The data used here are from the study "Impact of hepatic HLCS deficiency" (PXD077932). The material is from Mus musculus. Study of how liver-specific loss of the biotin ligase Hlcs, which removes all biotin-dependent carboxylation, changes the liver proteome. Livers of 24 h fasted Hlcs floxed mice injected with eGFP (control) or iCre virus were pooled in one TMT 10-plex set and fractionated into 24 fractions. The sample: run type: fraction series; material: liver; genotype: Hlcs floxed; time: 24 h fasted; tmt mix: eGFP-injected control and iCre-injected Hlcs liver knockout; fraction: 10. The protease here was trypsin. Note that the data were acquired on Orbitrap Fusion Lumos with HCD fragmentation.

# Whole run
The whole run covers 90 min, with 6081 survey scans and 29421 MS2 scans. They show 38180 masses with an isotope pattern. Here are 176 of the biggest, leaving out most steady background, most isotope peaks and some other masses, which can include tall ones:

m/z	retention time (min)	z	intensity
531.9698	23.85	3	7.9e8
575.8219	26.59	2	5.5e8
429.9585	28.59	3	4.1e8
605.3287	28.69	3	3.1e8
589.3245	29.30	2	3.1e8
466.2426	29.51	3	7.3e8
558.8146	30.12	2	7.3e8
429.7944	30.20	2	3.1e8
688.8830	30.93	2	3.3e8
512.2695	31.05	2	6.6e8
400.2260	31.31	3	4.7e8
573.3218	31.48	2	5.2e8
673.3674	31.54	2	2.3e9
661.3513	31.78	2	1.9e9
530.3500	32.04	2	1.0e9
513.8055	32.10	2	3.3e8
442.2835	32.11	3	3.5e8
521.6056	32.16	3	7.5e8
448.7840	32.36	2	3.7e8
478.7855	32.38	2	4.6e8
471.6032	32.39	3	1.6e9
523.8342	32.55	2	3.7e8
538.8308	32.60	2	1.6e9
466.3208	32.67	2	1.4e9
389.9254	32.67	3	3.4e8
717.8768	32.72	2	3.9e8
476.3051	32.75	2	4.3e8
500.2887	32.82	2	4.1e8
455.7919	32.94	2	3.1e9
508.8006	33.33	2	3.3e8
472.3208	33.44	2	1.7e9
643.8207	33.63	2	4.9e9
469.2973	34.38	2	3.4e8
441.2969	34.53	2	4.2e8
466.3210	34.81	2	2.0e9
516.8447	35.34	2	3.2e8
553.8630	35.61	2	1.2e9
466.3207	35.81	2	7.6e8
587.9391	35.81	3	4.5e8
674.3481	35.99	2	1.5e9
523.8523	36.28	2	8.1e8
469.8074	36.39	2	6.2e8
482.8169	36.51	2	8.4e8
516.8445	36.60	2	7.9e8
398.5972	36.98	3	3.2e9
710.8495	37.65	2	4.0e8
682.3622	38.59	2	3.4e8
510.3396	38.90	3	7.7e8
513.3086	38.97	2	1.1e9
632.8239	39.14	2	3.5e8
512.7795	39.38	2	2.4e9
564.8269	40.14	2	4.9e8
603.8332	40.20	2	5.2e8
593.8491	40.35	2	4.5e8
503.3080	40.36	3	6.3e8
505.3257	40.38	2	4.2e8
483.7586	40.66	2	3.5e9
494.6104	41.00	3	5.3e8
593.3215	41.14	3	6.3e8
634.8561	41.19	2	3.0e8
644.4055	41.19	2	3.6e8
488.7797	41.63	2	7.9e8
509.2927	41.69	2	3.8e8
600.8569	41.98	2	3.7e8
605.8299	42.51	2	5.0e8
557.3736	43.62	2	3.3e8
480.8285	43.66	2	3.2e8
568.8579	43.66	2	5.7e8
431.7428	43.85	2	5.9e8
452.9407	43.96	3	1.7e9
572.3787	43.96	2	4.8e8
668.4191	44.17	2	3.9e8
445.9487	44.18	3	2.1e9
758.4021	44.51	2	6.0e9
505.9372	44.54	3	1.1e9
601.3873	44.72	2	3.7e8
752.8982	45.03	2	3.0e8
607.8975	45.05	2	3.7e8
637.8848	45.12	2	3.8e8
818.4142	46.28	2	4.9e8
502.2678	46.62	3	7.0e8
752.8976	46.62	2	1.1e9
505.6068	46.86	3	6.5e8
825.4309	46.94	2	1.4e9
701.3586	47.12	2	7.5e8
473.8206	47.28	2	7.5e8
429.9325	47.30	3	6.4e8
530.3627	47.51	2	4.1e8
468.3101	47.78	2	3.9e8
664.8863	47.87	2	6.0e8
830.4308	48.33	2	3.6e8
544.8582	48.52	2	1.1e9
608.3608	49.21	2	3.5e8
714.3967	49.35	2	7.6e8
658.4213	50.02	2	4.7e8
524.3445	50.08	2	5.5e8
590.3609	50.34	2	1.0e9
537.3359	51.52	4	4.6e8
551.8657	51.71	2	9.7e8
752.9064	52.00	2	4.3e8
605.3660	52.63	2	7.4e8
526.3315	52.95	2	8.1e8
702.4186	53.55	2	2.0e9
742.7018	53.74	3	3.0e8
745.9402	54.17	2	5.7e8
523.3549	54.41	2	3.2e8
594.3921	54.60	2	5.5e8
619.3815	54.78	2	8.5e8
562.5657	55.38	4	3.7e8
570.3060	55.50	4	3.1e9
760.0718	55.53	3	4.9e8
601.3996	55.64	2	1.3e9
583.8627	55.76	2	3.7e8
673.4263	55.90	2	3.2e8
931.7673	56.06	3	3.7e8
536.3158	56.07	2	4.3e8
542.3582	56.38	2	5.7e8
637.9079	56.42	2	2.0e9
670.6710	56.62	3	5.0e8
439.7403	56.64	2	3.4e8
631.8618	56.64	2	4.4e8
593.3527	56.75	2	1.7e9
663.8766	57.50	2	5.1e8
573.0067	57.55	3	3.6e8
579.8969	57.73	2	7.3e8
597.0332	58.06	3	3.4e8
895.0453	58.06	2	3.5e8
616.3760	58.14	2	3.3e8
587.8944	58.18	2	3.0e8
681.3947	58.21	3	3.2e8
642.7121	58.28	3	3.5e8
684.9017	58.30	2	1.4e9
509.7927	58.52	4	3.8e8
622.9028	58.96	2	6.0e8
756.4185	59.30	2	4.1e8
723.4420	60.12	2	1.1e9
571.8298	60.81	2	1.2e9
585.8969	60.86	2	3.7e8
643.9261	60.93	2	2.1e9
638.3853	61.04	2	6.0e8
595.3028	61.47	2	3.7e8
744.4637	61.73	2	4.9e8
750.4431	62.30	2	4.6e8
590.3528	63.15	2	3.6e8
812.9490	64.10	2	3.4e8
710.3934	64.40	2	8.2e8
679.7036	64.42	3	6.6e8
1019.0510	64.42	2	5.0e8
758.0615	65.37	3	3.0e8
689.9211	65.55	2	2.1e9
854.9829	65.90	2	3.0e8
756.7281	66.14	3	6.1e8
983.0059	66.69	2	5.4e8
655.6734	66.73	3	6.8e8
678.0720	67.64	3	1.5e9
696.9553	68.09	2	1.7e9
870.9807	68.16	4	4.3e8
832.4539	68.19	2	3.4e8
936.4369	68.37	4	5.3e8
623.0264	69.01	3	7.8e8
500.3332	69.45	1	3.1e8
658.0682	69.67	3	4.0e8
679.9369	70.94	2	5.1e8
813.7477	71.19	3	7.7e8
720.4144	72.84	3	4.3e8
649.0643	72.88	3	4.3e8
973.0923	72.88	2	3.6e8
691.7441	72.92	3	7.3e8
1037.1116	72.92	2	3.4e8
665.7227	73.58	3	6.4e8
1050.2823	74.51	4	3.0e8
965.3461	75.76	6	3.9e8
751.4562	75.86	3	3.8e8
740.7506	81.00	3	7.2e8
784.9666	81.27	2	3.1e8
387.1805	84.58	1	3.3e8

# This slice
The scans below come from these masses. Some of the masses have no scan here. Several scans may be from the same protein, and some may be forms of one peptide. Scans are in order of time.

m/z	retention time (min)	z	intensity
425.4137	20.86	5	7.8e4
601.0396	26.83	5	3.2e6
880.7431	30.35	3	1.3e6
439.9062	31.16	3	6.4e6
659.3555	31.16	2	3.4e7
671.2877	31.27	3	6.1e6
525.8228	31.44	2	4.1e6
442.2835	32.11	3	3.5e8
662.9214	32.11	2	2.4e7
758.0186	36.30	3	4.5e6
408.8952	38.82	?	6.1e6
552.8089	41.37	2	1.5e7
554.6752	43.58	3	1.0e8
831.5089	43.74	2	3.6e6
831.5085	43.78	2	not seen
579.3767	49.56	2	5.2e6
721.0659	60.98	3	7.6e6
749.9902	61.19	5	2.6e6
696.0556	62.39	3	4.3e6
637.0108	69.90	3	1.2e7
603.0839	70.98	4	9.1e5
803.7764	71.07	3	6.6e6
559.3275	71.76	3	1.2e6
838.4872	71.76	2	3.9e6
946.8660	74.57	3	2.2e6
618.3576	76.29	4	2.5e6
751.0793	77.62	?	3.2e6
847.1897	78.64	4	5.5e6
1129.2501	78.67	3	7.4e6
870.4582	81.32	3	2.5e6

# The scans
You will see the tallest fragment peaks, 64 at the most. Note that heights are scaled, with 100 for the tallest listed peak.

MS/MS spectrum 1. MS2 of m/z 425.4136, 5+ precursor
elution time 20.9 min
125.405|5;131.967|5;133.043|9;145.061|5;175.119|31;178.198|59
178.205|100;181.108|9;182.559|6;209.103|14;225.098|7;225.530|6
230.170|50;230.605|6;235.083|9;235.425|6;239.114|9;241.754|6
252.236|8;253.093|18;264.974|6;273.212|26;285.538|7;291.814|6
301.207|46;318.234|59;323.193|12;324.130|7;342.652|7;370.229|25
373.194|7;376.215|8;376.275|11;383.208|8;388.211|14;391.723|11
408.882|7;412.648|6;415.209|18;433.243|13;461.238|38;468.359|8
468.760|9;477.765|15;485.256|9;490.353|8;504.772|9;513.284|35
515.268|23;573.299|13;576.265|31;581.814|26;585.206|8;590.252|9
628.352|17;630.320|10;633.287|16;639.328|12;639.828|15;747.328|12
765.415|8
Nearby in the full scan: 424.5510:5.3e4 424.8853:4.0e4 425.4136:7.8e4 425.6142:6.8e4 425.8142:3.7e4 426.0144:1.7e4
Identified fragments: 133.043 is immonium C(cam) | 175.119 is y1 | 181.108 is internal HA-CO | 209.103 is internal HA | 225.098 is internal DH-CO | 230.170 is intact tag | 239.114 is internal TH | 253.093 is internal DH | 273.212 is a1 | 301.207 is b1 | 323.193 is y5^2 | 324.130 is internal DHA | 383.208 is y6-NH3^2 | 388.211 is y10^3 | 391.723 is y6^2 | 433.243 is a2 | 461.238 is b2 | 468.760 is y8-H2O^2 | 477.765 is y8^2 | 504.772 is y9-NH3^2 | 513.284 is y9^2 | 515.268 is y4-NH3 | 573.299 is y10-NH3^2 | 576.265 is b3 | 581.814 is y10^2 | 628.352 is y5-NH3 | 630.320 is y11-H2O^2 | 633.287 is b4 | 639.328 is y11^2 | 639.828 is y11^2 iso1 | 747.328 is b5 | 765.415 is y6-NH3
ID: [TMT6plex]-AC[Carbamidomethyl]DGNVDHAATHISNRR (prob. 0.99)

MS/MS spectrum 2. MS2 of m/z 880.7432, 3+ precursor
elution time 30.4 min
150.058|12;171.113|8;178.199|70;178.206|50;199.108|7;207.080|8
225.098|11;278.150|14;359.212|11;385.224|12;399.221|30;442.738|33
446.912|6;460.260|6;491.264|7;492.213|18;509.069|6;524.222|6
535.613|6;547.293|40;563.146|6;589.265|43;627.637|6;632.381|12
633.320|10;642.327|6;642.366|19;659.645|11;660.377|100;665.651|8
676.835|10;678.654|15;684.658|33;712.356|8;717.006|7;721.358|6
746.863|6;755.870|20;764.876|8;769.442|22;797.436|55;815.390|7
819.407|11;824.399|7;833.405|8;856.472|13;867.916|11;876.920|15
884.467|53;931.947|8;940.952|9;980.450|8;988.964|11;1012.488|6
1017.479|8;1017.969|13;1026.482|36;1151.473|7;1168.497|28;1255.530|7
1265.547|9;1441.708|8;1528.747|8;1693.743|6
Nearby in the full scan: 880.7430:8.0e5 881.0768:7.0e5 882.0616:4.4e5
Identified fragments: 150.058 is y1 | 171.113 is internal PT-CO | 199.108 is internal PT | 207.080 is y2 | 225.098 is internal HS | 359.212 is b1 | 399.221 is b5^2 | 442.738 is b6^2 | 460.260 is b2 | 491.264 is b7^2 | 492.213 is y5 | 547.293 is b3 | 589.265 is y6 | 632.381 is a4 | 633.320 is b10-H2O^2 | 642.327 is b10^2 | 642.366 is b4-H2O | 660.377 is b4 | 676.835 is b11-H2O^2 | 712.356 is b12-H2O^2 | 721.358 is b12^2 | 755.870 is b13-H2O^2 | 764.876 is b13^2 | 769.442 is a5 | 797.436 is b5 | 824.399 is b14-H2O^2 | 833.405 is b14^2 | 856.472 is a6 | 867.916 is b15-H2O^2 | 876.920 is b15^2 | 884.467 is b6 | 931.947 is b16-H2O^2 | 940.952 is b16^2 | 988.964 is b18-H2O^2 | 1017.479 is b19-H2O^2 | 1017.969 is b19-NH3^2 | 1026.482 is b19^2 | 1441.708 is b12 | 1528.747 is b13
ID: [TMT6plex]-ETSLHSPSNTSASHSQGGGPPTSGM (prob. 0.99)

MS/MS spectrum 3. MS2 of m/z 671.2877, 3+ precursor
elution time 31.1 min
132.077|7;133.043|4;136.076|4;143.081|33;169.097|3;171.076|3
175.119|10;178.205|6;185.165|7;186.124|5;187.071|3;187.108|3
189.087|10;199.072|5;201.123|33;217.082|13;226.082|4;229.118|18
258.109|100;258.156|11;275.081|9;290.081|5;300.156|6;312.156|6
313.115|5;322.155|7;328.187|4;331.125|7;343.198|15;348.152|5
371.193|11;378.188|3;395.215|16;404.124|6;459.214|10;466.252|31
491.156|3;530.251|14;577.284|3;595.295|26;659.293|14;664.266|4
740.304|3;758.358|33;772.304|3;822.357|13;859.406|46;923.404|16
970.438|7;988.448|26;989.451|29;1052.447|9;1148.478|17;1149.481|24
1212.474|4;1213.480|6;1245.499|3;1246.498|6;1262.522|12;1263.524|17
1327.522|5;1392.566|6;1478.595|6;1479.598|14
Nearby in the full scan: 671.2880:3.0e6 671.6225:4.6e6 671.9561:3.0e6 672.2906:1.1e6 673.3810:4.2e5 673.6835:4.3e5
Identified fragments: 133.043 is immonium C(cam) | 136.076 is immonium Y | 143.081 is b2 | 175.119 is y1 | 258.109 is b3 | 258.156 is y2-CH4SO | 300.156 is internal ADL | 313.115 is internal SEN-H2O | 322.155 is y2 | 328.187 is internal DLV | 331.125 is internal SEN | 343.198 is a4 | 371.193 is b4 | 395.215 is y3-CH4SO | 404.124 is internal ENC[Carbamidomethyl] | 459.214 is y3 | 466.252 is y4-CH4SO | 491.156 is internal SENC[Carbamidomethyl] | 530.251 is y4 | 595.295 is y5-CH4SO | 659.293 is y5 | 758.358 is y6-CH4SO | 822.357 is y6 | 859.406 is y7-CH4SO | 923.404 is y7 | 988.448 is y8-CH4SO | 989.451 is y8-CH4SO iso1 | 1052.447 is y8 | 1148.478 is y9-CH4SO | 1212.474 is y9 | 1262.522 is y10-CH4SO | 1263.524 is y10-CH4SO iso1 | 1478.595 is y12-CH4SO
ID: AADLVSENC[Carbamidomethyl]ETYEAHM[Oxidation]R (prob. 0.99)

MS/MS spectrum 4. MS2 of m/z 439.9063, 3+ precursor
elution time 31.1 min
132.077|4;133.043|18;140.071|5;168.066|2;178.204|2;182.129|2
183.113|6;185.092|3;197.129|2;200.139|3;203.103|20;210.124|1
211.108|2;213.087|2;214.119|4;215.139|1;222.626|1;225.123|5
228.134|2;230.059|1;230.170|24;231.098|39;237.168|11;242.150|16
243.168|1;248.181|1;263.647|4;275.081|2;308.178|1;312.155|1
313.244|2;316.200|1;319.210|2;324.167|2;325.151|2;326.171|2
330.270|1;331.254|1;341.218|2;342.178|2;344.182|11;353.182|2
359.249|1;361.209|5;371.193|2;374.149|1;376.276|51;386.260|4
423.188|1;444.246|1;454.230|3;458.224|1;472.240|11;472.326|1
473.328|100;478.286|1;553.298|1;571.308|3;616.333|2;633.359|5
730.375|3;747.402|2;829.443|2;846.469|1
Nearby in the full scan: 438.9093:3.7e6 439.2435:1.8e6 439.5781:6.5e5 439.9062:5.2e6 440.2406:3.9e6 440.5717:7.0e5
Identified fragments: 133.043 is immonium C(cam) | 200.139 is internal QV-CO | 203.103 is a2 | 213.087 is b2-H2O | 214.119 is internal VN | 228.134 is internal QV | 230.170 is intact tag | 231.098 is b2 | 237.168 is y2^2 | 242.150 is internal IQ | 275.081 is internal NC[Carbamidomethyl] | 326.171 is b3-H2O | 341.218 is internal IQV | 342.178 is internal QVN | 344.182 is b3 | 353.182 is internal EIQ-H2O | 359.249 is y1-NH3 | 371.193 is internal EIQ | 374.149 is internal VNC[Carbamidomethyl] | 376.276 is y1 | 444.246 is a4 | 454.230 is b4-H2O | 472.240 is b4 | 473.328 is y2 | 553.298 is b5-H2O | 571.308 is b5 | 616.333 is y3-NH3 | 633.359 is y3 | 730.375 is y4-NH3 | 747.402 is y4 | 829.443 is y5-NH3 | 846.469 is y5
ID: TEIQVNC[Carbamidomethyl]PK[TMT6plex] (prob. 0.99)

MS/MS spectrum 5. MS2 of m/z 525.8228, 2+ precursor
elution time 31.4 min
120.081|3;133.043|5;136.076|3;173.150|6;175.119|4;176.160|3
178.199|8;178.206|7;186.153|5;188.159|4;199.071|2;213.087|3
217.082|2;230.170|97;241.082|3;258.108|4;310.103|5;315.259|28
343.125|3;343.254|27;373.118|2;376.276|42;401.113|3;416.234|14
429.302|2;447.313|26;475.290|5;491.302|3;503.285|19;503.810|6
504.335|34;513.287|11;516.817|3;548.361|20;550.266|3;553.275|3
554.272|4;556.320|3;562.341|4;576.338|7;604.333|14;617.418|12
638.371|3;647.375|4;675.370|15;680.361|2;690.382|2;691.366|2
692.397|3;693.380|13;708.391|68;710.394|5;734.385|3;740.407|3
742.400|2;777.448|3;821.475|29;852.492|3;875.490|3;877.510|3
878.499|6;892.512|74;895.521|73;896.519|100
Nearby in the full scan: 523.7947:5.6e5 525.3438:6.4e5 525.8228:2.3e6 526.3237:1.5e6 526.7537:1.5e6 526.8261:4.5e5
Identified fragments: nothing assigned
ID: unidentified

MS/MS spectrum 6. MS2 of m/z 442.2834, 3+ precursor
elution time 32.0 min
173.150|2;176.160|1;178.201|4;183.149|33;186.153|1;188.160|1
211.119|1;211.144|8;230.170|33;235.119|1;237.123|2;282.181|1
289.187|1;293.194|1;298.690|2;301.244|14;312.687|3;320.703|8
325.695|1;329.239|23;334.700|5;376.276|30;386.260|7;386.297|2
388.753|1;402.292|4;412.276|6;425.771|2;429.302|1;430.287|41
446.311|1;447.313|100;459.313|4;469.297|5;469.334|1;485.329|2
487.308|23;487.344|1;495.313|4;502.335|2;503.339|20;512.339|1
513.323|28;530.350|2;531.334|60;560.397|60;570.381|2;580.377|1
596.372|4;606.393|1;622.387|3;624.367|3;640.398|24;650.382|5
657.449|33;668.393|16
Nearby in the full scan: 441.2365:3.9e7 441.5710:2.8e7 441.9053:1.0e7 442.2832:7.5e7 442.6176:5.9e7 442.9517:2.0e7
Identified fragments: 183.149 is internal PL-CO | 211.144 is internal PL | 230.170 is intact tag | 235.119 is internal HP | 282.181 is internal PLA | 301.244 is a1 | 325.695 is b4-H2O^2 | 329.239 is b1 | 334.700 is b4^2 | 376.276 is y1 | 402.292 is a2 | 412.276 is b2-H2O | 429.302 is y2-H2O | 430.287 is b2 | 447.313 is y2 | 503.339 is a3 | 513.323 is b3-H2O | 531.334 is b3 | 560.397 is y3 | 640.398 is a4 | 650.382 is b4-H2O | 657.449 is y4 | 668.393 is b4
ID: [TMT6plex]-VTTHPLAK[TMT6plex] (prob. 0.99)

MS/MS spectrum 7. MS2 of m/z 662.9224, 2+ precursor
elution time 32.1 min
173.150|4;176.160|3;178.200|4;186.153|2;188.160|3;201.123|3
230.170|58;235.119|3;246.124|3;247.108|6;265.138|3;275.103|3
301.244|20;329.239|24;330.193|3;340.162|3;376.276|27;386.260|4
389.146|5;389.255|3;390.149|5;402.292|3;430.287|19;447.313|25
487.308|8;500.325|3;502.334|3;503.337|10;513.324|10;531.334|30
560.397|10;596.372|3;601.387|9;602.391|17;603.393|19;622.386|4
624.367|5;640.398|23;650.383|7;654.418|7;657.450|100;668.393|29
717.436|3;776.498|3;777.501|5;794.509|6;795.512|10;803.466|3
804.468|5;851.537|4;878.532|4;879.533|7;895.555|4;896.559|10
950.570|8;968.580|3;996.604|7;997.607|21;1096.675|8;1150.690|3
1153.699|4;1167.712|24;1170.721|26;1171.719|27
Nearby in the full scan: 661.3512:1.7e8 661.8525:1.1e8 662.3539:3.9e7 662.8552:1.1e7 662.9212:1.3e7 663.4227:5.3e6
The same neutral mass as scan 6, at another charge and at about the same time. Recurring here: scan 6's b1, b2, b3, b4, y1, y2, y3 and y4.
Identified fragments: 230.170 is intact tag | 235.119 is internal HP | 301.244 is a1 | 329.239 is b1 | 340.162 is internal TTH | 376.276 is y1 | 402.292 is a2 | 430.287 is b2 | 447.313 is y2 | 503.337 is a3 | 513.324 is b3-H2O | 531.334 is b3 | 560.397 is y3 | 640.398 is a4 | 650.383 is b4-H2O | 657.450 is y4 | 668.393 is b4 | 794.509 is y5 | 878.532 is b6 | 895.555 is y6 | 996.604 is y7
ID: [TMT6plex]-VTTHPLAK[TMT6plex] (prob. 0.99)

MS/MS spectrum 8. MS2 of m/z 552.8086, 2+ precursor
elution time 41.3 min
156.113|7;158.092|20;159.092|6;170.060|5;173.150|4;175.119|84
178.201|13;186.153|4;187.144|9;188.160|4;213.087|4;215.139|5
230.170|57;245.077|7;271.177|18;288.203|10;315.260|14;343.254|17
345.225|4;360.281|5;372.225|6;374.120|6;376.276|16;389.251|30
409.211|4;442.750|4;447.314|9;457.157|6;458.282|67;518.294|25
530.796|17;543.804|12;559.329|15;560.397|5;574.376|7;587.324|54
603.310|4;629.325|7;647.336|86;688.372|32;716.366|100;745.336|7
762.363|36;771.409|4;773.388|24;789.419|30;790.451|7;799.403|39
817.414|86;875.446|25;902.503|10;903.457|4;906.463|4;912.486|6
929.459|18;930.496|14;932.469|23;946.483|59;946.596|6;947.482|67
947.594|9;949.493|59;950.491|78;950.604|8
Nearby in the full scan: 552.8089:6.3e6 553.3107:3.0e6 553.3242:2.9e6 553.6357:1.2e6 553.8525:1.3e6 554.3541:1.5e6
Identified fragments: 158.092 is y1-NH3 | 175.119 is y1 | 187.144 is internal TL-CO | 215.139 is internal TL | 230.170 is intact tag | 245.077 is internal DE | 271.177 is y2-NH3 | 288.203 is y2 | 315.260 is a1 | 343.254 is b1 | 372.225 is y3-NH3 | 374.120 is internal DEE | 389.251 is y3 | 458.282 is b2 | 518.294 is y4 | 543.804 is parent-H2O^2 | 559.329 is a3 | 587.324 is b3 | 629.325 is y5-H2O | 647.336 is y5 | 688.372 is a4 | 716.366 is b4 | 745.336 is y6-NH3 | 762.363 is y6 | 789.419 is a5 | 799.403 is b5-H2O | 817.414 is b5 | 902.503 is a6 | 912.486 is b6-H2O | 930.496 is b6
ID: [TMT6plex]-LDEETLR (prob. 0.99)

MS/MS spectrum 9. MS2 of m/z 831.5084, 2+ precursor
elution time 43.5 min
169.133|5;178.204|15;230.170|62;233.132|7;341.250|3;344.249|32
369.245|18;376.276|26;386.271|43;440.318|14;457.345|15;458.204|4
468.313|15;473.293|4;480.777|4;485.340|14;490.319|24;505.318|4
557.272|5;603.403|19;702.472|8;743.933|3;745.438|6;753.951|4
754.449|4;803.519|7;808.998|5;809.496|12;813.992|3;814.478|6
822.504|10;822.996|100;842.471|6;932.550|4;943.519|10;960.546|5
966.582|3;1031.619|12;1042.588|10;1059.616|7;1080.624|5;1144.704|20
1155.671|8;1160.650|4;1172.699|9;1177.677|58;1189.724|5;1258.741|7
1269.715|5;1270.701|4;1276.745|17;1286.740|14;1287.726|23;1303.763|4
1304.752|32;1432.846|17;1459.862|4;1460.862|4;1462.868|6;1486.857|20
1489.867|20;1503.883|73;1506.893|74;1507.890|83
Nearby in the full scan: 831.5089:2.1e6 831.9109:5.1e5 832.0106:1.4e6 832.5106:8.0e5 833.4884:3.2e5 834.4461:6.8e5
Identified fragments: 230.170 is intact tag | 376.276 is y1 | 386.271 is b1 | 457.345 is a2 | 468.313 is b2-NH3 | 473.293 is y2-NH3 | 480.777 is b7^2 | 485.340 is b2 | 490.319 is y2 | 603.403 is y3 | 702.472 is y4 | 803.519 is y5 | 822.504 is parent-H2O^2 | 822.996 is parent-NH3^2 | 842.471 is b6-NH3 | 932.550 is a7 | 943.519 is b7-NH3 | 960.546 is b7 | 966.582 is y6 | 1031.619 is a8 | 1042.588 is b8-NH3 | 1059.616 is b8 | 1080.624 is y8 | 1144.704 is a9 | 1155.671 is b9-NH3 | 1160.650 is y9-NH3 | 1172.699 is b9 | 1177.677 is y9 | 1258.741 is y10-H2O | 1269.715 is b10-NH3 | 1276.745 is y10 | 1286.740 is b10
ID: [TMT6plex]-RVPGGYTVINK[TMT6plex] (prob. 0.99)

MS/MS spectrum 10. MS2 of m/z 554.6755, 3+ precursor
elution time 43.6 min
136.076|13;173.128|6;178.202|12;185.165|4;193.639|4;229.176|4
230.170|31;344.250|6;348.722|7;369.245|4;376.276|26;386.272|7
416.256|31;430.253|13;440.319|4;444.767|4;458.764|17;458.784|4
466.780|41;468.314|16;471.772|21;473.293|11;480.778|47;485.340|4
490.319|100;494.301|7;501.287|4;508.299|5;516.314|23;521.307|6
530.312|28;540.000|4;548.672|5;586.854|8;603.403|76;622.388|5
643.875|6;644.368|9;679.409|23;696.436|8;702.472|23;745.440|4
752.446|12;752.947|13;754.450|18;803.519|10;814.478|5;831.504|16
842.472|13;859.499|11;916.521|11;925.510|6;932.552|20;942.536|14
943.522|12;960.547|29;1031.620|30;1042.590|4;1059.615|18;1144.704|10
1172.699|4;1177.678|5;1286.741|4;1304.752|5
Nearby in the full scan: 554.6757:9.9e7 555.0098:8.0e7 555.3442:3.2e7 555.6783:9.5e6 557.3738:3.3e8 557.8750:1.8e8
Same neutral mass as scan 9, in a different charge state and at about the same time. The peaks in common include scan 9's b9, b10, y1, y2, y3, y4, y5 and y9.
Identified fragments: 136.076 is immonium Y | 193.639 is b1^2 | 230.170 is intact tag | 348.722 is b5^2 | 376.276 is y1 | 386.272 is b1 | 430.253 is b6^2 | 468.314 is b2-NH3 | 471.772 is b7-H2O^2 | 473.293 is y2-NH3 | 480.778 is b7^2 | 485.340 is b2 | 490.319 is y2 | 521.307 is b8-H2O^2 | 530.312 is b8^2 | 548.672 is parent-H2O^3 | 586.854 is b9^2 | 603.403 is y3 | 622.388 is b4-NH3 | 643.875 is b10^2 | 679.409 is b5-NH3 | 696.436 is b5 | 702.472 is y4 | 803.519 is y5 | 831.504 is parent^2 | 842.472 is b6-NH3 | 859.499 is b6 | 932.552 is a7 | 942.536 is b7-H2O | 943.522 is b7-NH3 | 960.547 is b7 | 1031.620 is a8 | 1042.590 is b8-NH3 | 1059.615 is b8 | 1144.704 is a9 | 1172.699 is b9 | 1177.678 is y9 | 1286.741 is b10
ID: [TMT6plex]-RVPGGYTVINK[TMT6plex] (prob. 0.99)

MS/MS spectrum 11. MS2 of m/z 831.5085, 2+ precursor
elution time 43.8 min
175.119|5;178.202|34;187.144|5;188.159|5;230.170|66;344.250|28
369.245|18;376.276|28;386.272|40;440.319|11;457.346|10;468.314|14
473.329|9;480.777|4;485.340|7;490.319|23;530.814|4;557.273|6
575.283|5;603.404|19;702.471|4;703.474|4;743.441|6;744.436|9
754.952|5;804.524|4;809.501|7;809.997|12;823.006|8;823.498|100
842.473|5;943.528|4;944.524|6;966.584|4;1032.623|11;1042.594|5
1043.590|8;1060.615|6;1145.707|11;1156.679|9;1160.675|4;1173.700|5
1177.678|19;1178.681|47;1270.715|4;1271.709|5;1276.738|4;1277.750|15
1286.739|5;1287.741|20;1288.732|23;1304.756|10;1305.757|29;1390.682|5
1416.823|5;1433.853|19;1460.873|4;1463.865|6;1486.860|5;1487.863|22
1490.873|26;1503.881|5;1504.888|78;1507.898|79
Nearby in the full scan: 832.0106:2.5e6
Same precursor as scan 9 and at about the same time. Shared peaks include scan 9's b10, y1, y2, y3, y4, y6, y9 and y10.
Identified fragments: 230.170 is intact tag | 376.276 is y1 | 386.272 is b1 | 457.346 is a2 | 468.314 is b2-NH3 | 480.777 is b7^2 | 485.340 is b2 | 490.319 is y2 | 575.283 is internal PGGYTV | 603.404 is y3 | 702.471 is y4 | 842.473 is b6-NH3 | 943.528 is b7-NH3 | 966.584 is y6 | 1042.594 is b8-NH3 | 1177.678 is y9 | 1276.738 is y10 | 1286.739 is b10
ID: [TMT6plex]-RVPGGYTVINK[TMT6plex] (prob. 0.99)

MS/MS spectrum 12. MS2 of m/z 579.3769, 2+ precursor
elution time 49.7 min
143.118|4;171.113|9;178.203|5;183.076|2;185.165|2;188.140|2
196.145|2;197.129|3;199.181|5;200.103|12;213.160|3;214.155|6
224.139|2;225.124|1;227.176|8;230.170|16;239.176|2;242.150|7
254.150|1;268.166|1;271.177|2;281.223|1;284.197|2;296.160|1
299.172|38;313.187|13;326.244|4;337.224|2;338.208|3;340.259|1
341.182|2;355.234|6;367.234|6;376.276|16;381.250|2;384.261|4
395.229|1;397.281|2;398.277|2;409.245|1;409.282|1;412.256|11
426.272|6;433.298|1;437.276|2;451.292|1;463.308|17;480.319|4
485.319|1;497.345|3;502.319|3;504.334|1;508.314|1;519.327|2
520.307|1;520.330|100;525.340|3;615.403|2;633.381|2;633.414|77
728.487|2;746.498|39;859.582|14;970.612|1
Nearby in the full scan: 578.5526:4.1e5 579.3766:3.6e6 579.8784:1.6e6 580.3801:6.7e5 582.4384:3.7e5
Identified fragments: 143.118 is a2 | 171.113 is b2 | 199.181 is internal LL-CO | 200.103 is internal AQ | 214.155 is internal QL-CO | 227.176 is internal LL | 230.170 is intact tag | 242.150 is internal QL | 271.177 is a3 | 284.197 is internal LIG | 299.172 is b3 | 313.187 is internal AQL | 340.259 is internal LLI | 355.234 is internal QLL | 376.276 is y1 | 384.261 is a4 | 395.229 is b4-NH3 | 397.281 is internal LLIG | 412.256 is b4 | 426.272 is internal AQLL | 463.308 is y2 | 485.319 is y7-H2O^2 | 497.345 is a5 | 502.319 is y3-H2O | 508.314 is b5-NH3 | 520.330 is y3 | 525.340 is b5 | 615.403 is y4-H2O | 633.414 is y4 | 728.487 is y5-H2O | 746.498 is y5 | 859.582 is y6 | 970.612 is y7-NH3
ID: VAQLLIGSK[TMT6plex] (prob. 0.99)

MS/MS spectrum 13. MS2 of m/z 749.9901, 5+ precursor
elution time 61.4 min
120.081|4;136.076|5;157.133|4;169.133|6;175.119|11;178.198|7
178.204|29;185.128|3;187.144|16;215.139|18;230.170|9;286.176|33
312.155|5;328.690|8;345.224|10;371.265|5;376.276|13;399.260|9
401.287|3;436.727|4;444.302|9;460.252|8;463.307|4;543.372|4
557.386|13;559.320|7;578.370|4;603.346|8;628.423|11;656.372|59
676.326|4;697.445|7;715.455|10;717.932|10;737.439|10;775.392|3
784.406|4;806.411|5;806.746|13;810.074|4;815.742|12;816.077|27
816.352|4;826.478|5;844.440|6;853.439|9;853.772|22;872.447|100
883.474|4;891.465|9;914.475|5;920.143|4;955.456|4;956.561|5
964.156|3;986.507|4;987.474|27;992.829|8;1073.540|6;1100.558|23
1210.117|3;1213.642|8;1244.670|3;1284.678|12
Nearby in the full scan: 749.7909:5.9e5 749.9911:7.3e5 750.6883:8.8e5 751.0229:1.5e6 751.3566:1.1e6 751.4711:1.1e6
Identified fragments: 175.119 is y1 | 230.170 is intact tag | 312.155 is internal PVD | 328.690 is y6^2 | 345.224 is y3 | 444.302 is b2 | 460.252 is y4 | 557.386 is b3 | 559.320 is y5 | 628.423 is b4 | 656.372 is y6 | 697.445 is b5-H2O | 715.455 is b5 | 806.746 is y22^3 | 815.742 is b21^3 | 816.077 is b21^3 iso1 | 826.478 is y8 | 853.439 is b22^3 | 853.772 is b22^3 iso1 | 920.143 is b24^3 | 986.507 is y9 | 1073.540 is y10 | 1100.558 is y20-NH3^2
ID: [TMT6plex]-TLLASVGASC[Carbamidomethyl]HSNHEDRPSPVLLSC[Carbamidomethyl]GIPVDVAR via the M+2 peak (prob. 0.85)

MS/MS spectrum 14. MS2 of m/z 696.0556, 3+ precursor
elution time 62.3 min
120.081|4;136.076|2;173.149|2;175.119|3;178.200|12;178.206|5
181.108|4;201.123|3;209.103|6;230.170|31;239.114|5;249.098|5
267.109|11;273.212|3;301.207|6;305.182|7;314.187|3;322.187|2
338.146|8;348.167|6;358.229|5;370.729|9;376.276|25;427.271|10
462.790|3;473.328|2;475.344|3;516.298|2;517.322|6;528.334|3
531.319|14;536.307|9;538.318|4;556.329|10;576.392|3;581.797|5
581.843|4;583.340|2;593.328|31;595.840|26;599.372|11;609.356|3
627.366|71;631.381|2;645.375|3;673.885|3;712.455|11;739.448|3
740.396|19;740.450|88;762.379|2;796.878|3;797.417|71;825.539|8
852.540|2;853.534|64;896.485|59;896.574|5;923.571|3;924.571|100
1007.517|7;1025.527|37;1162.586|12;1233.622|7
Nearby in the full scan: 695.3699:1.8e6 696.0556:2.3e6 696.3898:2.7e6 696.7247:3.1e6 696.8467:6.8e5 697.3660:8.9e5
Identified fragments: 120.081 is immonium F | 181.108 is internal AH-CO | 209.103 is internal AH | 230.170 is intact tag | 239.114 is internal HE-CO | 249.098 is internal HE-H2O | 267.109 is internal HE | 273.212 is a1 | 301.207 is b1 | 322.187 is internal LAH | 338.146 is internal AHE | 358.229 is b2 | 376.276 is y1 | 528.334 is a4 | 531.319 is b9^2 | 536.307 is y2 | 538.318 is b4-H2O | 556.329 is b4 | 581.797 is y8^2 | 593.328 is y3 | 595.840 is b10^2 | 599.372 is a5 | 609.356 is b5-H2O | 627.366 is b5 | 645.375 is b11^2 | 673.885 is b12^2 | 712.455 is a6 | 740.396 is y4 | 740.450 is b6 | 797.417 is y5 | 825.539 is a7 | 853.534 is b7 | 896.485 is y6 | 896.574 is a8 | 924.571 is b8 | 1007.517 is y7-H2O | 1025.527 is y7 | 1162.586 is y8 | 1233.622 is y9
ID: [TMT6plex]-AGPTALLAHEVGFGC[Carbamidomethyl]K[TMT6plex] (prob. 0.99)

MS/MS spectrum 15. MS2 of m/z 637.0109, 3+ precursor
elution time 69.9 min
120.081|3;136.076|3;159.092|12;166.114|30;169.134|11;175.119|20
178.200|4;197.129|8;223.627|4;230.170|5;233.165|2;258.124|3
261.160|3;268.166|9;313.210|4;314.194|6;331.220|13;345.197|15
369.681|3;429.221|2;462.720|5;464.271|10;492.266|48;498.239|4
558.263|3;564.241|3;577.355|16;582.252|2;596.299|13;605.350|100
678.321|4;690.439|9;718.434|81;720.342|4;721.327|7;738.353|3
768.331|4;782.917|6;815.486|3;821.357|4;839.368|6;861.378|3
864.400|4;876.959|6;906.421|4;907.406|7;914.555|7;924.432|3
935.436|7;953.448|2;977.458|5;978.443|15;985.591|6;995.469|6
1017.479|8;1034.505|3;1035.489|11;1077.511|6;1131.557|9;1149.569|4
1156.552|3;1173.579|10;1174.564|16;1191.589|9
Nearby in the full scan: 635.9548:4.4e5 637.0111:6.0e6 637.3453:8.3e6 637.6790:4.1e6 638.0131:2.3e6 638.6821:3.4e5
Identified fragments: 120.081 is immonium F | 136.076 is immonium Y | 159.092 is immonium W | 166.114 is y2^2 | 169.134 is internal PV-CO | 175.119 is y1 | 197.129 is internal PV | 223.627 is y3^2 | 230.170 is intact tag | 233.165 is internal FL-CO | 258.124 is internal AW | 261.160 is internal FL | 268.166 is internal PVA | 313.210 is y2-H2O | 314.194 is y2-NH3 | 331.220 is y2 | 345.197 is b1 | 369.681 is y5^2 | 429.221 is y3-NH3 | 462.720 is y6^2 | 464.271 is a2 | 492.266 is b2 | 498.239 is y7^2 | 558.263 is y4-NH3 | 564.241 is internal YEDR | 577.355 is a3 | 596.299 is y9^2 | 605.350 is b3 | 690.439 is a4 | 718.434 is b4 | 720.342 is y5-H2O | 721.327 is y5-NH3 | 738.353 is y5 | 782.917 is y12^2 | 815.486 is b5 | 906.421 is y6-H2O | 907.406 is y6-NH3 | 914.555 is b6 | 924.432 is y6 | 977.458 is y7-H2O | 978.443 is y7-NH3 | 985.591 is b7 | 995.469 is y7 | 1077.511 is y8-NH3 | 1173.579 is y9-H2O | 1174.564 is y9-NH3 | 1191.589 is y9
ID: [TMT6plex]-DFLIPVAWYEDRR (prob. 0.99)

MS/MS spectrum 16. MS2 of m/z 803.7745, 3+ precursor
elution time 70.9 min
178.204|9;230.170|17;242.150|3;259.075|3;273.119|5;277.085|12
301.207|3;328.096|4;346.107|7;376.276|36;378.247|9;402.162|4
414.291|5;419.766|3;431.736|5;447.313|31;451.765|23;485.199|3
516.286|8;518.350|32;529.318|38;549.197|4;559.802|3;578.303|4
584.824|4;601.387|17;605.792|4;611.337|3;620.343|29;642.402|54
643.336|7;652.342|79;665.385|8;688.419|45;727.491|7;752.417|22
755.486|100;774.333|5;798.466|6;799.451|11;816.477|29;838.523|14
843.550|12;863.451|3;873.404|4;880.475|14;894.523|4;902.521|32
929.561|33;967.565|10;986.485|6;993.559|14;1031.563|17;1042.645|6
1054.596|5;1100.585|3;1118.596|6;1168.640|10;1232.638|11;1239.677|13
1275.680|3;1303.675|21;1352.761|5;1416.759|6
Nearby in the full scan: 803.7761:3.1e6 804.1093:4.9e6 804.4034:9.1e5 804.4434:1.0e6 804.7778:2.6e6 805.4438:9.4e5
Identified fragments: 230.170 is intact tag | 242.150 is internal IQ | 259.075 is internal M[Oxidation]E-H2O | 273.119 is internal SNA | 277.085 is internal M[Oxidation]E | 301.207 is b1 | 376.276 is y1 | 402.162 is internal ESNA | 414.291 is b2 | 431.736 is y6-H2O^2 | 447.313 is y2 | 518.350 is y3 | 529.318 is b3 | 601.387 is y4-CH4SO | 642.402 is b4 | 665.385 is y4 | 688.419 is y5-CH4SO | 727.491 is a5 | 752.417 is y5 | 755.486 is b5 | 816.477 is y6-CH4SO | 838.523 is b6-CH4SO | 863.451 is y6-NH3 | 880.475 is y6 | 902.521 is b6 | 929.561 is y7-CH4SO | 967.565 is b7-CH4SO | 993.559 is y7 | 1031.563 is b7 | 1042.645 is y8-CH4SO | 1054.596 is b8-CH4SO | 1100.585 is b8-H2O | 1118.596 is b8 | 1168.640 is b9-CH4SO | 1232.638 is b9 | 1239.677 is b10-CH4SO | 1275.680 is a10 | 1303.675 is b10 | 1352.761 is b11-CH4SO | 1416.759 is b11
ID: [TMT6plex]-ALDLLM[Oxidation]ESNAIIQSM[Oxidation]AAK[TMT6plex] (prob. 0.99)

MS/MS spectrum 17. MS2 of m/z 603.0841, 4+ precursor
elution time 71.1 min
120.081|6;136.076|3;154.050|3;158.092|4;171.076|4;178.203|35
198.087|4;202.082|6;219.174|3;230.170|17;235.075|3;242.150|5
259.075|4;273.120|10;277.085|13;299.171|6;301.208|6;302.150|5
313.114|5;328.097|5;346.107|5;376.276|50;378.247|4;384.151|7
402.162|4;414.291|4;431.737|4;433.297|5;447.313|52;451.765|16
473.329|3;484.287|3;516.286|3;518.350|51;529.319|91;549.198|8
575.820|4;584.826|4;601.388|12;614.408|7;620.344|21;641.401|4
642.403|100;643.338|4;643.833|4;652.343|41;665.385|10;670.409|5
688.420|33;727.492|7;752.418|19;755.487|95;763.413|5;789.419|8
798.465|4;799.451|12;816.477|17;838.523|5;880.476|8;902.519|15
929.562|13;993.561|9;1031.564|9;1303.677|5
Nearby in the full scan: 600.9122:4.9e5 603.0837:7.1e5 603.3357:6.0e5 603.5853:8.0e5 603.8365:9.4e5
Same neutral mass as scan 16, at another charge and at about the same time. Recurring here: that scan's b10, y1, y2, y3, y4, y5, y6 and y7.
Identified fragments: 202.082 is internal SN | 230.170 is intact tag | 235.075 is internal SM[Oxidation] | 242.150 is internal IQ | 259.075 is internal M[Oxidation]E-H2O | 273.120 is internal SNA | 277.085 is internal M[Oxidation]E | 299.171 is internal NAI | 301.208 is b1 | 376.276 is y1 | 402.162 is internal ESNA | 414.291 is b2 | 431.737 is y6-H2O^2 | 447.313 is y2 | 518.350 is y3 | 529.319 is b3 | 601.388 is y4-CH4SO | 614.408 is a4 | 642.403 is b4 | 665.385 is y4 | 688.420 is y5-CH4SO | 727.492 is a5 | 752.418 is y5 | 755.487 is b5 | 816.477 is y6-CH4SO | 838.523 is b6-CH4SO | 880.476 is y6 | 902.519 is b6 | 929.562 is y7-CH4SO | 993.561 is y7 | 1031.564 is b7 | 1303.677 is b10
ID: [TMT6plex]-ALDLLM[Oxidation]ESNAIIQSM[Oxidation]AAK[TMT6plex] (prob. 0.99)

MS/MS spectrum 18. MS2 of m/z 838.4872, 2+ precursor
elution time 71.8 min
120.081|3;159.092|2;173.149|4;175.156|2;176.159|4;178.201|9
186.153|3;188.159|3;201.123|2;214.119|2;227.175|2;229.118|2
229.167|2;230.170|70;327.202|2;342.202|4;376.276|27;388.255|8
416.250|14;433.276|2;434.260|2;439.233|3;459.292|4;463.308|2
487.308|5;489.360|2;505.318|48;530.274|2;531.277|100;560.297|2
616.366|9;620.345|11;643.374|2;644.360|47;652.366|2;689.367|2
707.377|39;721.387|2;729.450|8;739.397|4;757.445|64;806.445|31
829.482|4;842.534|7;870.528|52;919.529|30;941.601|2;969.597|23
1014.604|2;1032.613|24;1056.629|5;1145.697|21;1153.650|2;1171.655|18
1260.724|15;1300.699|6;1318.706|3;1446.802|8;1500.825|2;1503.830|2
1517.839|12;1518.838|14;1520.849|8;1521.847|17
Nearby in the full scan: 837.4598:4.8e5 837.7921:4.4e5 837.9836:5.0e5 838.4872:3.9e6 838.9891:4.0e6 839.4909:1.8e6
Identified fragments: 159.092 is immonium W | 201.123 is internal DI-CO | 227.175 is internal IL | 229.118 is internal DI | 230.170 is intact tag | 342.202 is internal DIL | 376.276 is y1 | 388.255 is a1 | 416.250 is b1 | 487.308 is y2-H2O | 505.318 is y2 | 531.277 is b2 | 616.366 is a3 | 620.345 is y3 | 644.360 is b3 | 689.367 is y4-H2O | 707.377 is y4 | 729.450 is a4 | 757.445 is b4 | 806.445 is y5 | 829.482 is parent-H2O^2 | 842.534 is a5 | 870.528 is b5 | 919.529 is y6 | 941.601 is a6 | 969.597 is b6 | 1014.604 is y7-H2O | 1032.613 is y7 | 1056.629 is b7 | 1145.697 is y8 | 1153.650 is b8-H2O | 1171.655 is b8 | 1260.724 is y9 | 1300.699 is b9
ID: [TMT6plex]-WDILLVSDEK[TMT6plex] (prob. 0.99)

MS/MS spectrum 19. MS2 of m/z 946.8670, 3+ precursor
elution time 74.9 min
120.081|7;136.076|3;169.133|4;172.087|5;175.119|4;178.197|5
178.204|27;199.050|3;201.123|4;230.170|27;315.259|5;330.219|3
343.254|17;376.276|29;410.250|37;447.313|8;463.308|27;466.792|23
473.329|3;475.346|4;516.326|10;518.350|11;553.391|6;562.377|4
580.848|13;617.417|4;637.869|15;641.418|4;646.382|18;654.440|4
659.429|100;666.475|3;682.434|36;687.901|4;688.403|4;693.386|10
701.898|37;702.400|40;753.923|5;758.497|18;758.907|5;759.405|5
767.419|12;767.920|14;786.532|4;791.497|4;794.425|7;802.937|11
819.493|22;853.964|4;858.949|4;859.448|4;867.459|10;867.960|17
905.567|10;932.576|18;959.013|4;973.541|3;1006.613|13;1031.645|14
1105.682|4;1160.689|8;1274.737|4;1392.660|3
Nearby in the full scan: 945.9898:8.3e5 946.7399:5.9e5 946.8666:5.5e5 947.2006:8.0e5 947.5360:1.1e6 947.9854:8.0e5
Identified fragments: 120.081 is immonium F | 201.123 is internal VT | 230.170 is intact tag | 315.259 is a1 | 330.219 is y4^2 | 343.254 is b1 | 376.276 is y1 | 410.250 is b5^2 | 463.308 is y2 | 466.792 is b6^2 | 516.326 is b7^2 | 553.391 is b3 | 562.377 is y3 | 580.848 is b8^2 | 637.869 is b9^2 | 641.418 is y4-H2O | 654.440 is a4 | 659.429 is y4 | 682.434 is b4 | 693.386 is b10-NH3^2 | 701.898 is b10^2 | 702.400 is b10^2 iso1 | 758.497 is y5 | 758.907 is b11-NH3^2 | 759.405 is b11-NH3^2 iso1 | 767.419 is b11^2 | 767.920 is b11^2 iso1 | 791.497 is a5 | 794.425 is b12-NH3^2 | 802.937 is b12^2 | 819.493 is b5 | 858.949 is b13-NH3^2 | 859.448 is b13-NH3^2 iso1 | 867.459 is b13^2 | 867.960 is b13^2 iso1 | 905.567 is y6 | 932.576 is b6 | 1006.613 is y7 | 1031.645 is b7 | 1105.682 is y8 | 1160.689 is b8 | 1274.737 is b9
ID: [TMT6plex]-LPLEHLVENQMAEVTFVPVSK[TMT6plex] (prob. 0.99)

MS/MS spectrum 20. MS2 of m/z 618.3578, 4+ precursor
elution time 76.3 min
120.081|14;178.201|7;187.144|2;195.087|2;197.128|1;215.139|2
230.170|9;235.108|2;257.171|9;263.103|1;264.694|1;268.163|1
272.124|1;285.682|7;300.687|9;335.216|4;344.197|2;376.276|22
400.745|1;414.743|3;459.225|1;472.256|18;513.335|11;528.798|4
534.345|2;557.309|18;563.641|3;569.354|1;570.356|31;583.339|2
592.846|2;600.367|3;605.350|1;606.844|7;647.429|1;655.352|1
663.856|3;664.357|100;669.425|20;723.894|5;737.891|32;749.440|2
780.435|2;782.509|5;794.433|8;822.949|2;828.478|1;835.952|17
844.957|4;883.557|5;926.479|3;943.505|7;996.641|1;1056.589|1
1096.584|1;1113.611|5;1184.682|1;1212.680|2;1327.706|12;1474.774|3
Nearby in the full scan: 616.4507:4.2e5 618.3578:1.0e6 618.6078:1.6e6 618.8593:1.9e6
Identified fragments: 120.081 is immonium F | 187.144 is internal LT-CO | 195.087 is internal GH | 197.128 is internal LT-H2O | 215.139 is internal LT | 230.170 is intact tag | 235.108 is internal DF-CO | 257.171 is y2^2 | 263.103 is internal DF | 272.124 is internal GVD | 285.682 is y3^2 | 300.687 is b3^2 | 335.216 is y4^2 | 376.276 is y1 | 414.743 is b5^2 | 472.256 is b6^2 | 513.335 is y2 | 528.798 is b7^2 | 557.309 is b8^2 | 570.356 is y3 | 583.339 is b3-NH3 | 600.367 is b3 | 606.844 is b9^2 | 655.352 is b10-H2O^2 | 664.357 is b10^2 | 669.425 is y4 | 737.891 is b11^2 | 782.509 is y5 | 794.433 is b12^2 | 828.478 is b5 | 835.952 is b13-H2O^2 | 844.957 is b13^2 | 883.557 is y6 | 926.479 is b6-NH3 | 943.505 is b6 | 996.641 is y7 | 1056.589 is b7 | 1096.584 is b8-NH3 | 1113.611 is b8 | 1184.682 is a9 | 1212.680 is b9 | 1327.706 is b10 | 1474.774 is b11
ID: [TMT6plex]-RVDVEDLGVDFLTIVGHK[TMT6plex] (prob. 0.99)

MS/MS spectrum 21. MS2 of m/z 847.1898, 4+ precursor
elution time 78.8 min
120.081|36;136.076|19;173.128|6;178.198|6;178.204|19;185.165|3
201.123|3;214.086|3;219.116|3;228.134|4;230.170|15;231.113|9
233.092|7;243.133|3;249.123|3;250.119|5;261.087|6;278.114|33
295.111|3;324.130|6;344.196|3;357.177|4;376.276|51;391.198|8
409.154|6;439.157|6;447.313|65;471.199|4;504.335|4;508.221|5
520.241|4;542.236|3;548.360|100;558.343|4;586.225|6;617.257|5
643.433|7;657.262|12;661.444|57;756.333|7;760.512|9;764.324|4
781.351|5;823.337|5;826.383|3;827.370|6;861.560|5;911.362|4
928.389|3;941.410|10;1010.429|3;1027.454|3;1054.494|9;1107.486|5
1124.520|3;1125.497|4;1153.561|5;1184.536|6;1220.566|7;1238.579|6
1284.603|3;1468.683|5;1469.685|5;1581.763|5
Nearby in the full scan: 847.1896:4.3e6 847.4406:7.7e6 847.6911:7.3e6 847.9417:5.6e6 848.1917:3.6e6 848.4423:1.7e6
Identified fragments: 120.081 is immonium F | 136.076 is immonium Y | 173.128 is internal SI-CO | 201.123 is internal SI | 228.134 is internal NL | 230.170 is intact tag | 231.113 is internal FT-H2O | 243.133 is internal LE | 249.123 is internal FT | 250.119 is a2 | 261.087 is b2-NH3 | 278.114 is b2 | 295.111 is internal FM[Oxidation] | 324.130 is internal DHA | 357.177 is internal NLE | 376.276 is y1 | 391.198 is b3 | 409.154 is internal NFM[Oxidation] | 439.157 is internal DHAD | 447.313 is y2 | 471.199 is internal AFDH | 508.221 is internal NFM[Oxidation]V | 520.241 is b4 | 548.360 is y3 | 617.257 is b5-NH3 | 643.433 is y4-H2O | 661.444 is y4 | 760.512 is y5 | 764.324 is b6-NH3 | 781.351 is b6 | 861.560 is y6 | 911.362 is b7-NH3 | 928.389 is b7 | 1010.429 is b8-NH3 | 1027.454 is b8
ID: YNLENFM[Oxidation]VINAVAFDHADPSIFTVLTAK[TMT6plex] (prob. 0.90)

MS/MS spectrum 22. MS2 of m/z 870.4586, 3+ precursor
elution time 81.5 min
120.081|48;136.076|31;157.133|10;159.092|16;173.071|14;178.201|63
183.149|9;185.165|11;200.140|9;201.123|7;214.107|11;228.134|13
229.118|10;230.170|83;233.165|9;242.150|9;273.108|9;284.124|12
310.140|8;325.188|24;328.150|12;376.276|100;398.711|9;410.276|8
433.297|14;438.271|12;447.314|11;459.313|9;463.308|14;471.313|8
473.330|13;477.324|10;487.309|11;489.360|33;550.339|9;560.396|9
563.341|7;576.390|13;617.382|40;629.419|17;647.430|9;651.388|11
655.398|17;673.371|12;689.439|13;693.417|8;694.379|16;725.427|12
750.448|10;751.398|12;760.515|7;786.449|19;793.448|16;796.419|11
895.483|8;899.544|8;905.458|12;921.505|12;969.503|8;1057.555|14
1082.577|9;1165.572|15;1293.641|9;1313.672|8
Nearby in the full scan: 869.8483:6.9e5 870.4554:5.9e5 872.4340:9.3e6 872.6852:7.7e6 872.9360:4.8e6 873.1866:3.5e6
Identified fragments: 120.081 is immonium F | 230.170 is intact tag | 376.276 is y1 | 459.313 is y2-H2O | 477.324 is y2 | 576.390 is y3 | 629.419 is y4-H2O | 647.430 is y4 | 760.515 is y5 | 905.458 is b7
ID: [TMT6plex]-IADGTM[Oxidation]AFM[Oxidation]FESSLSLAVTK[TMT6plex] (prob. 0.85)

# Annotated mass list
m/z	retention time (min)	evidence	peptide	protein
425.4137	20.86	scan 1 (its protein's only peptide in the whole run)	[TMT6plex]-AC[Carbamidomethyl]DGNVDHAATHISNRR	Nub1 (rests on one peptide)
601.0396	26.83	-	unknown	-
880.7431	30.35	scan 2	[TMT6plex]-ETSLHSPSNTSASHSQGGGPPTSGM	Sypl1
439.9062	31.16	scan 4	TEIQVNC[Carbamidomethyl]PK[TMT6plex]	Sypl1
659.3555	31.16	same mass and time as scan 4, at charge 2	TEIQVNC[Carbamidomethyl]PK[TMT6plex]	Sypl1
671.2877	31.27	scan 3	AADLVSENC[Carbamidomethyl]ETYEAHM[Oxidation]R	Scly
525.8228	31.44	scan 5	unknown	-
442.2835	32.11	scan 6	[TMT6plex]-VTTHPLAK[TMT6plex]	Park7
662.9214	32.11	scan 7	[TMT6plex]-VTTHPLAK[TMT6plex]	Park7
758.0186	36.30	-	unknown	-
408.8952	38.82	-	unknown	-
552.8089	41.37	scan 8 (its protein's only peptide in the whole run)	[TMT6plex]-LDEETLR	Thnsl2 (or a close relative) (rests on one peptide)
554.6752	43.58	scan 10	[TMT6plex]-RVPGGYTVINK[TMT6plex]	Hgd
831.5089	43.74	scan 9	[TMT6plex]-RVPGGYTVINK[TMT6plex]	Hgd
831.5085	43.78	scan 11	[TMT6plex]-RVPGGYTVINK[TMT6plex]	Hgd
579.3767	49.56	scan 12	VAQLLIGSK[TMT6plex]	Gsdmd
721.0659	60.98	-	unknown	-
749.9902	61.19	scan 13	[TMT6plex]-TLLASVGASC[Carbamidomethyl]HSNHEDRPSPVLLSC[Carbamidomethyl]GIPVDVAR via the M+2 peak	Scly
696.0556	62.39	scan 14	[TMT6plex]-AGPTALLAHEVGFGC[Carbamidomethyl]K[TMT6plex]	Park7
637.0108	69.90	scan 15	[TMT6plex]-DFLIPVAWYEDRR	Hgd
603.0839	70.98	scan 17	[TMT6plex]-ALDLLM[Oxidation]ESNAIIQSM[Oxidation]AAK[TMT6plex]	Gcat
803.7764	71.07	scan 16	[TMT6plex]-ALDLLM[Oxidation]ESNAIIQSM[Oxidation]AAK[TMT6plex]	Gcat
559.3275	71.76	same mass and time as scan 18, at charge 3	[TMT6plex]-WDILLVSDEK[TMT6plex]	Gsdmd
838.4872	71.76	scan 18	[TMT6plex]-WDILLVSDEK[TMT6plex]	Gsdmd
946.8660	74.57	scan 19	[TMT6plex]-LPLEHLVENQMAEVTFVPVSK[TMT6plex]	Scly
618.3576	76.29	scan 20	[TMT6plex]-RVDVEDLGVDFLTIVGHK[TMT6plex]	Scly
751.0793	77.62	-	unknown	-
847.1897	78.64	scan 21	YNLENFM[Oxidation]VINAVAFDHADPSIFTVLTAK[TMT6plex]	Hgd
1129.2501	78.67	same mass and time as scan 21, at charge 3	YNLENFM[Oxidation]VINAVAFDHADPSIFTVLTAK[TMT6plex]	Hgd
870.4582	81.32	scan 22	[TMT6plex]-IADGTM[Oxidation]AFM[Oxidation]FESSLSLAVTK[TMT6plex]	Hgd

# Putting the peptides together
- Scans 2 and 4: 2 peptides of Synaptophysin-like protein 1 (Sypl1, O09117). These scans cover residues 58-66 and 237-261 of its 261 residues.
- Scans 3, 13, 19 and 20: 4 peptides of Selenocysteine lyase (Scly, Q9JLI6). These scans cover residues 138-158, 230-247, 296-312 and 366-398 of its 432 residues.
- Scans 6, 7 and 14: 2 peptides of Parkinson disease protein 7 homolog (Park7, Q99LX0). These scans cover residues 107-130 of its 189 residues.
- Scans 9, 10, 11, 15, 21 and 22: 4 peptides of Homogentisate 1,2-dioxygenase (Hgd, O09173). These scans cover residues 226-248, 277-304 and 391-410 of its 445 residues.
- Scans 12 and 18: 2 peptides of Gasdermin-D (Gsdmd, Q9D8T2). These scans cover residues 219-237 of its 487 residues.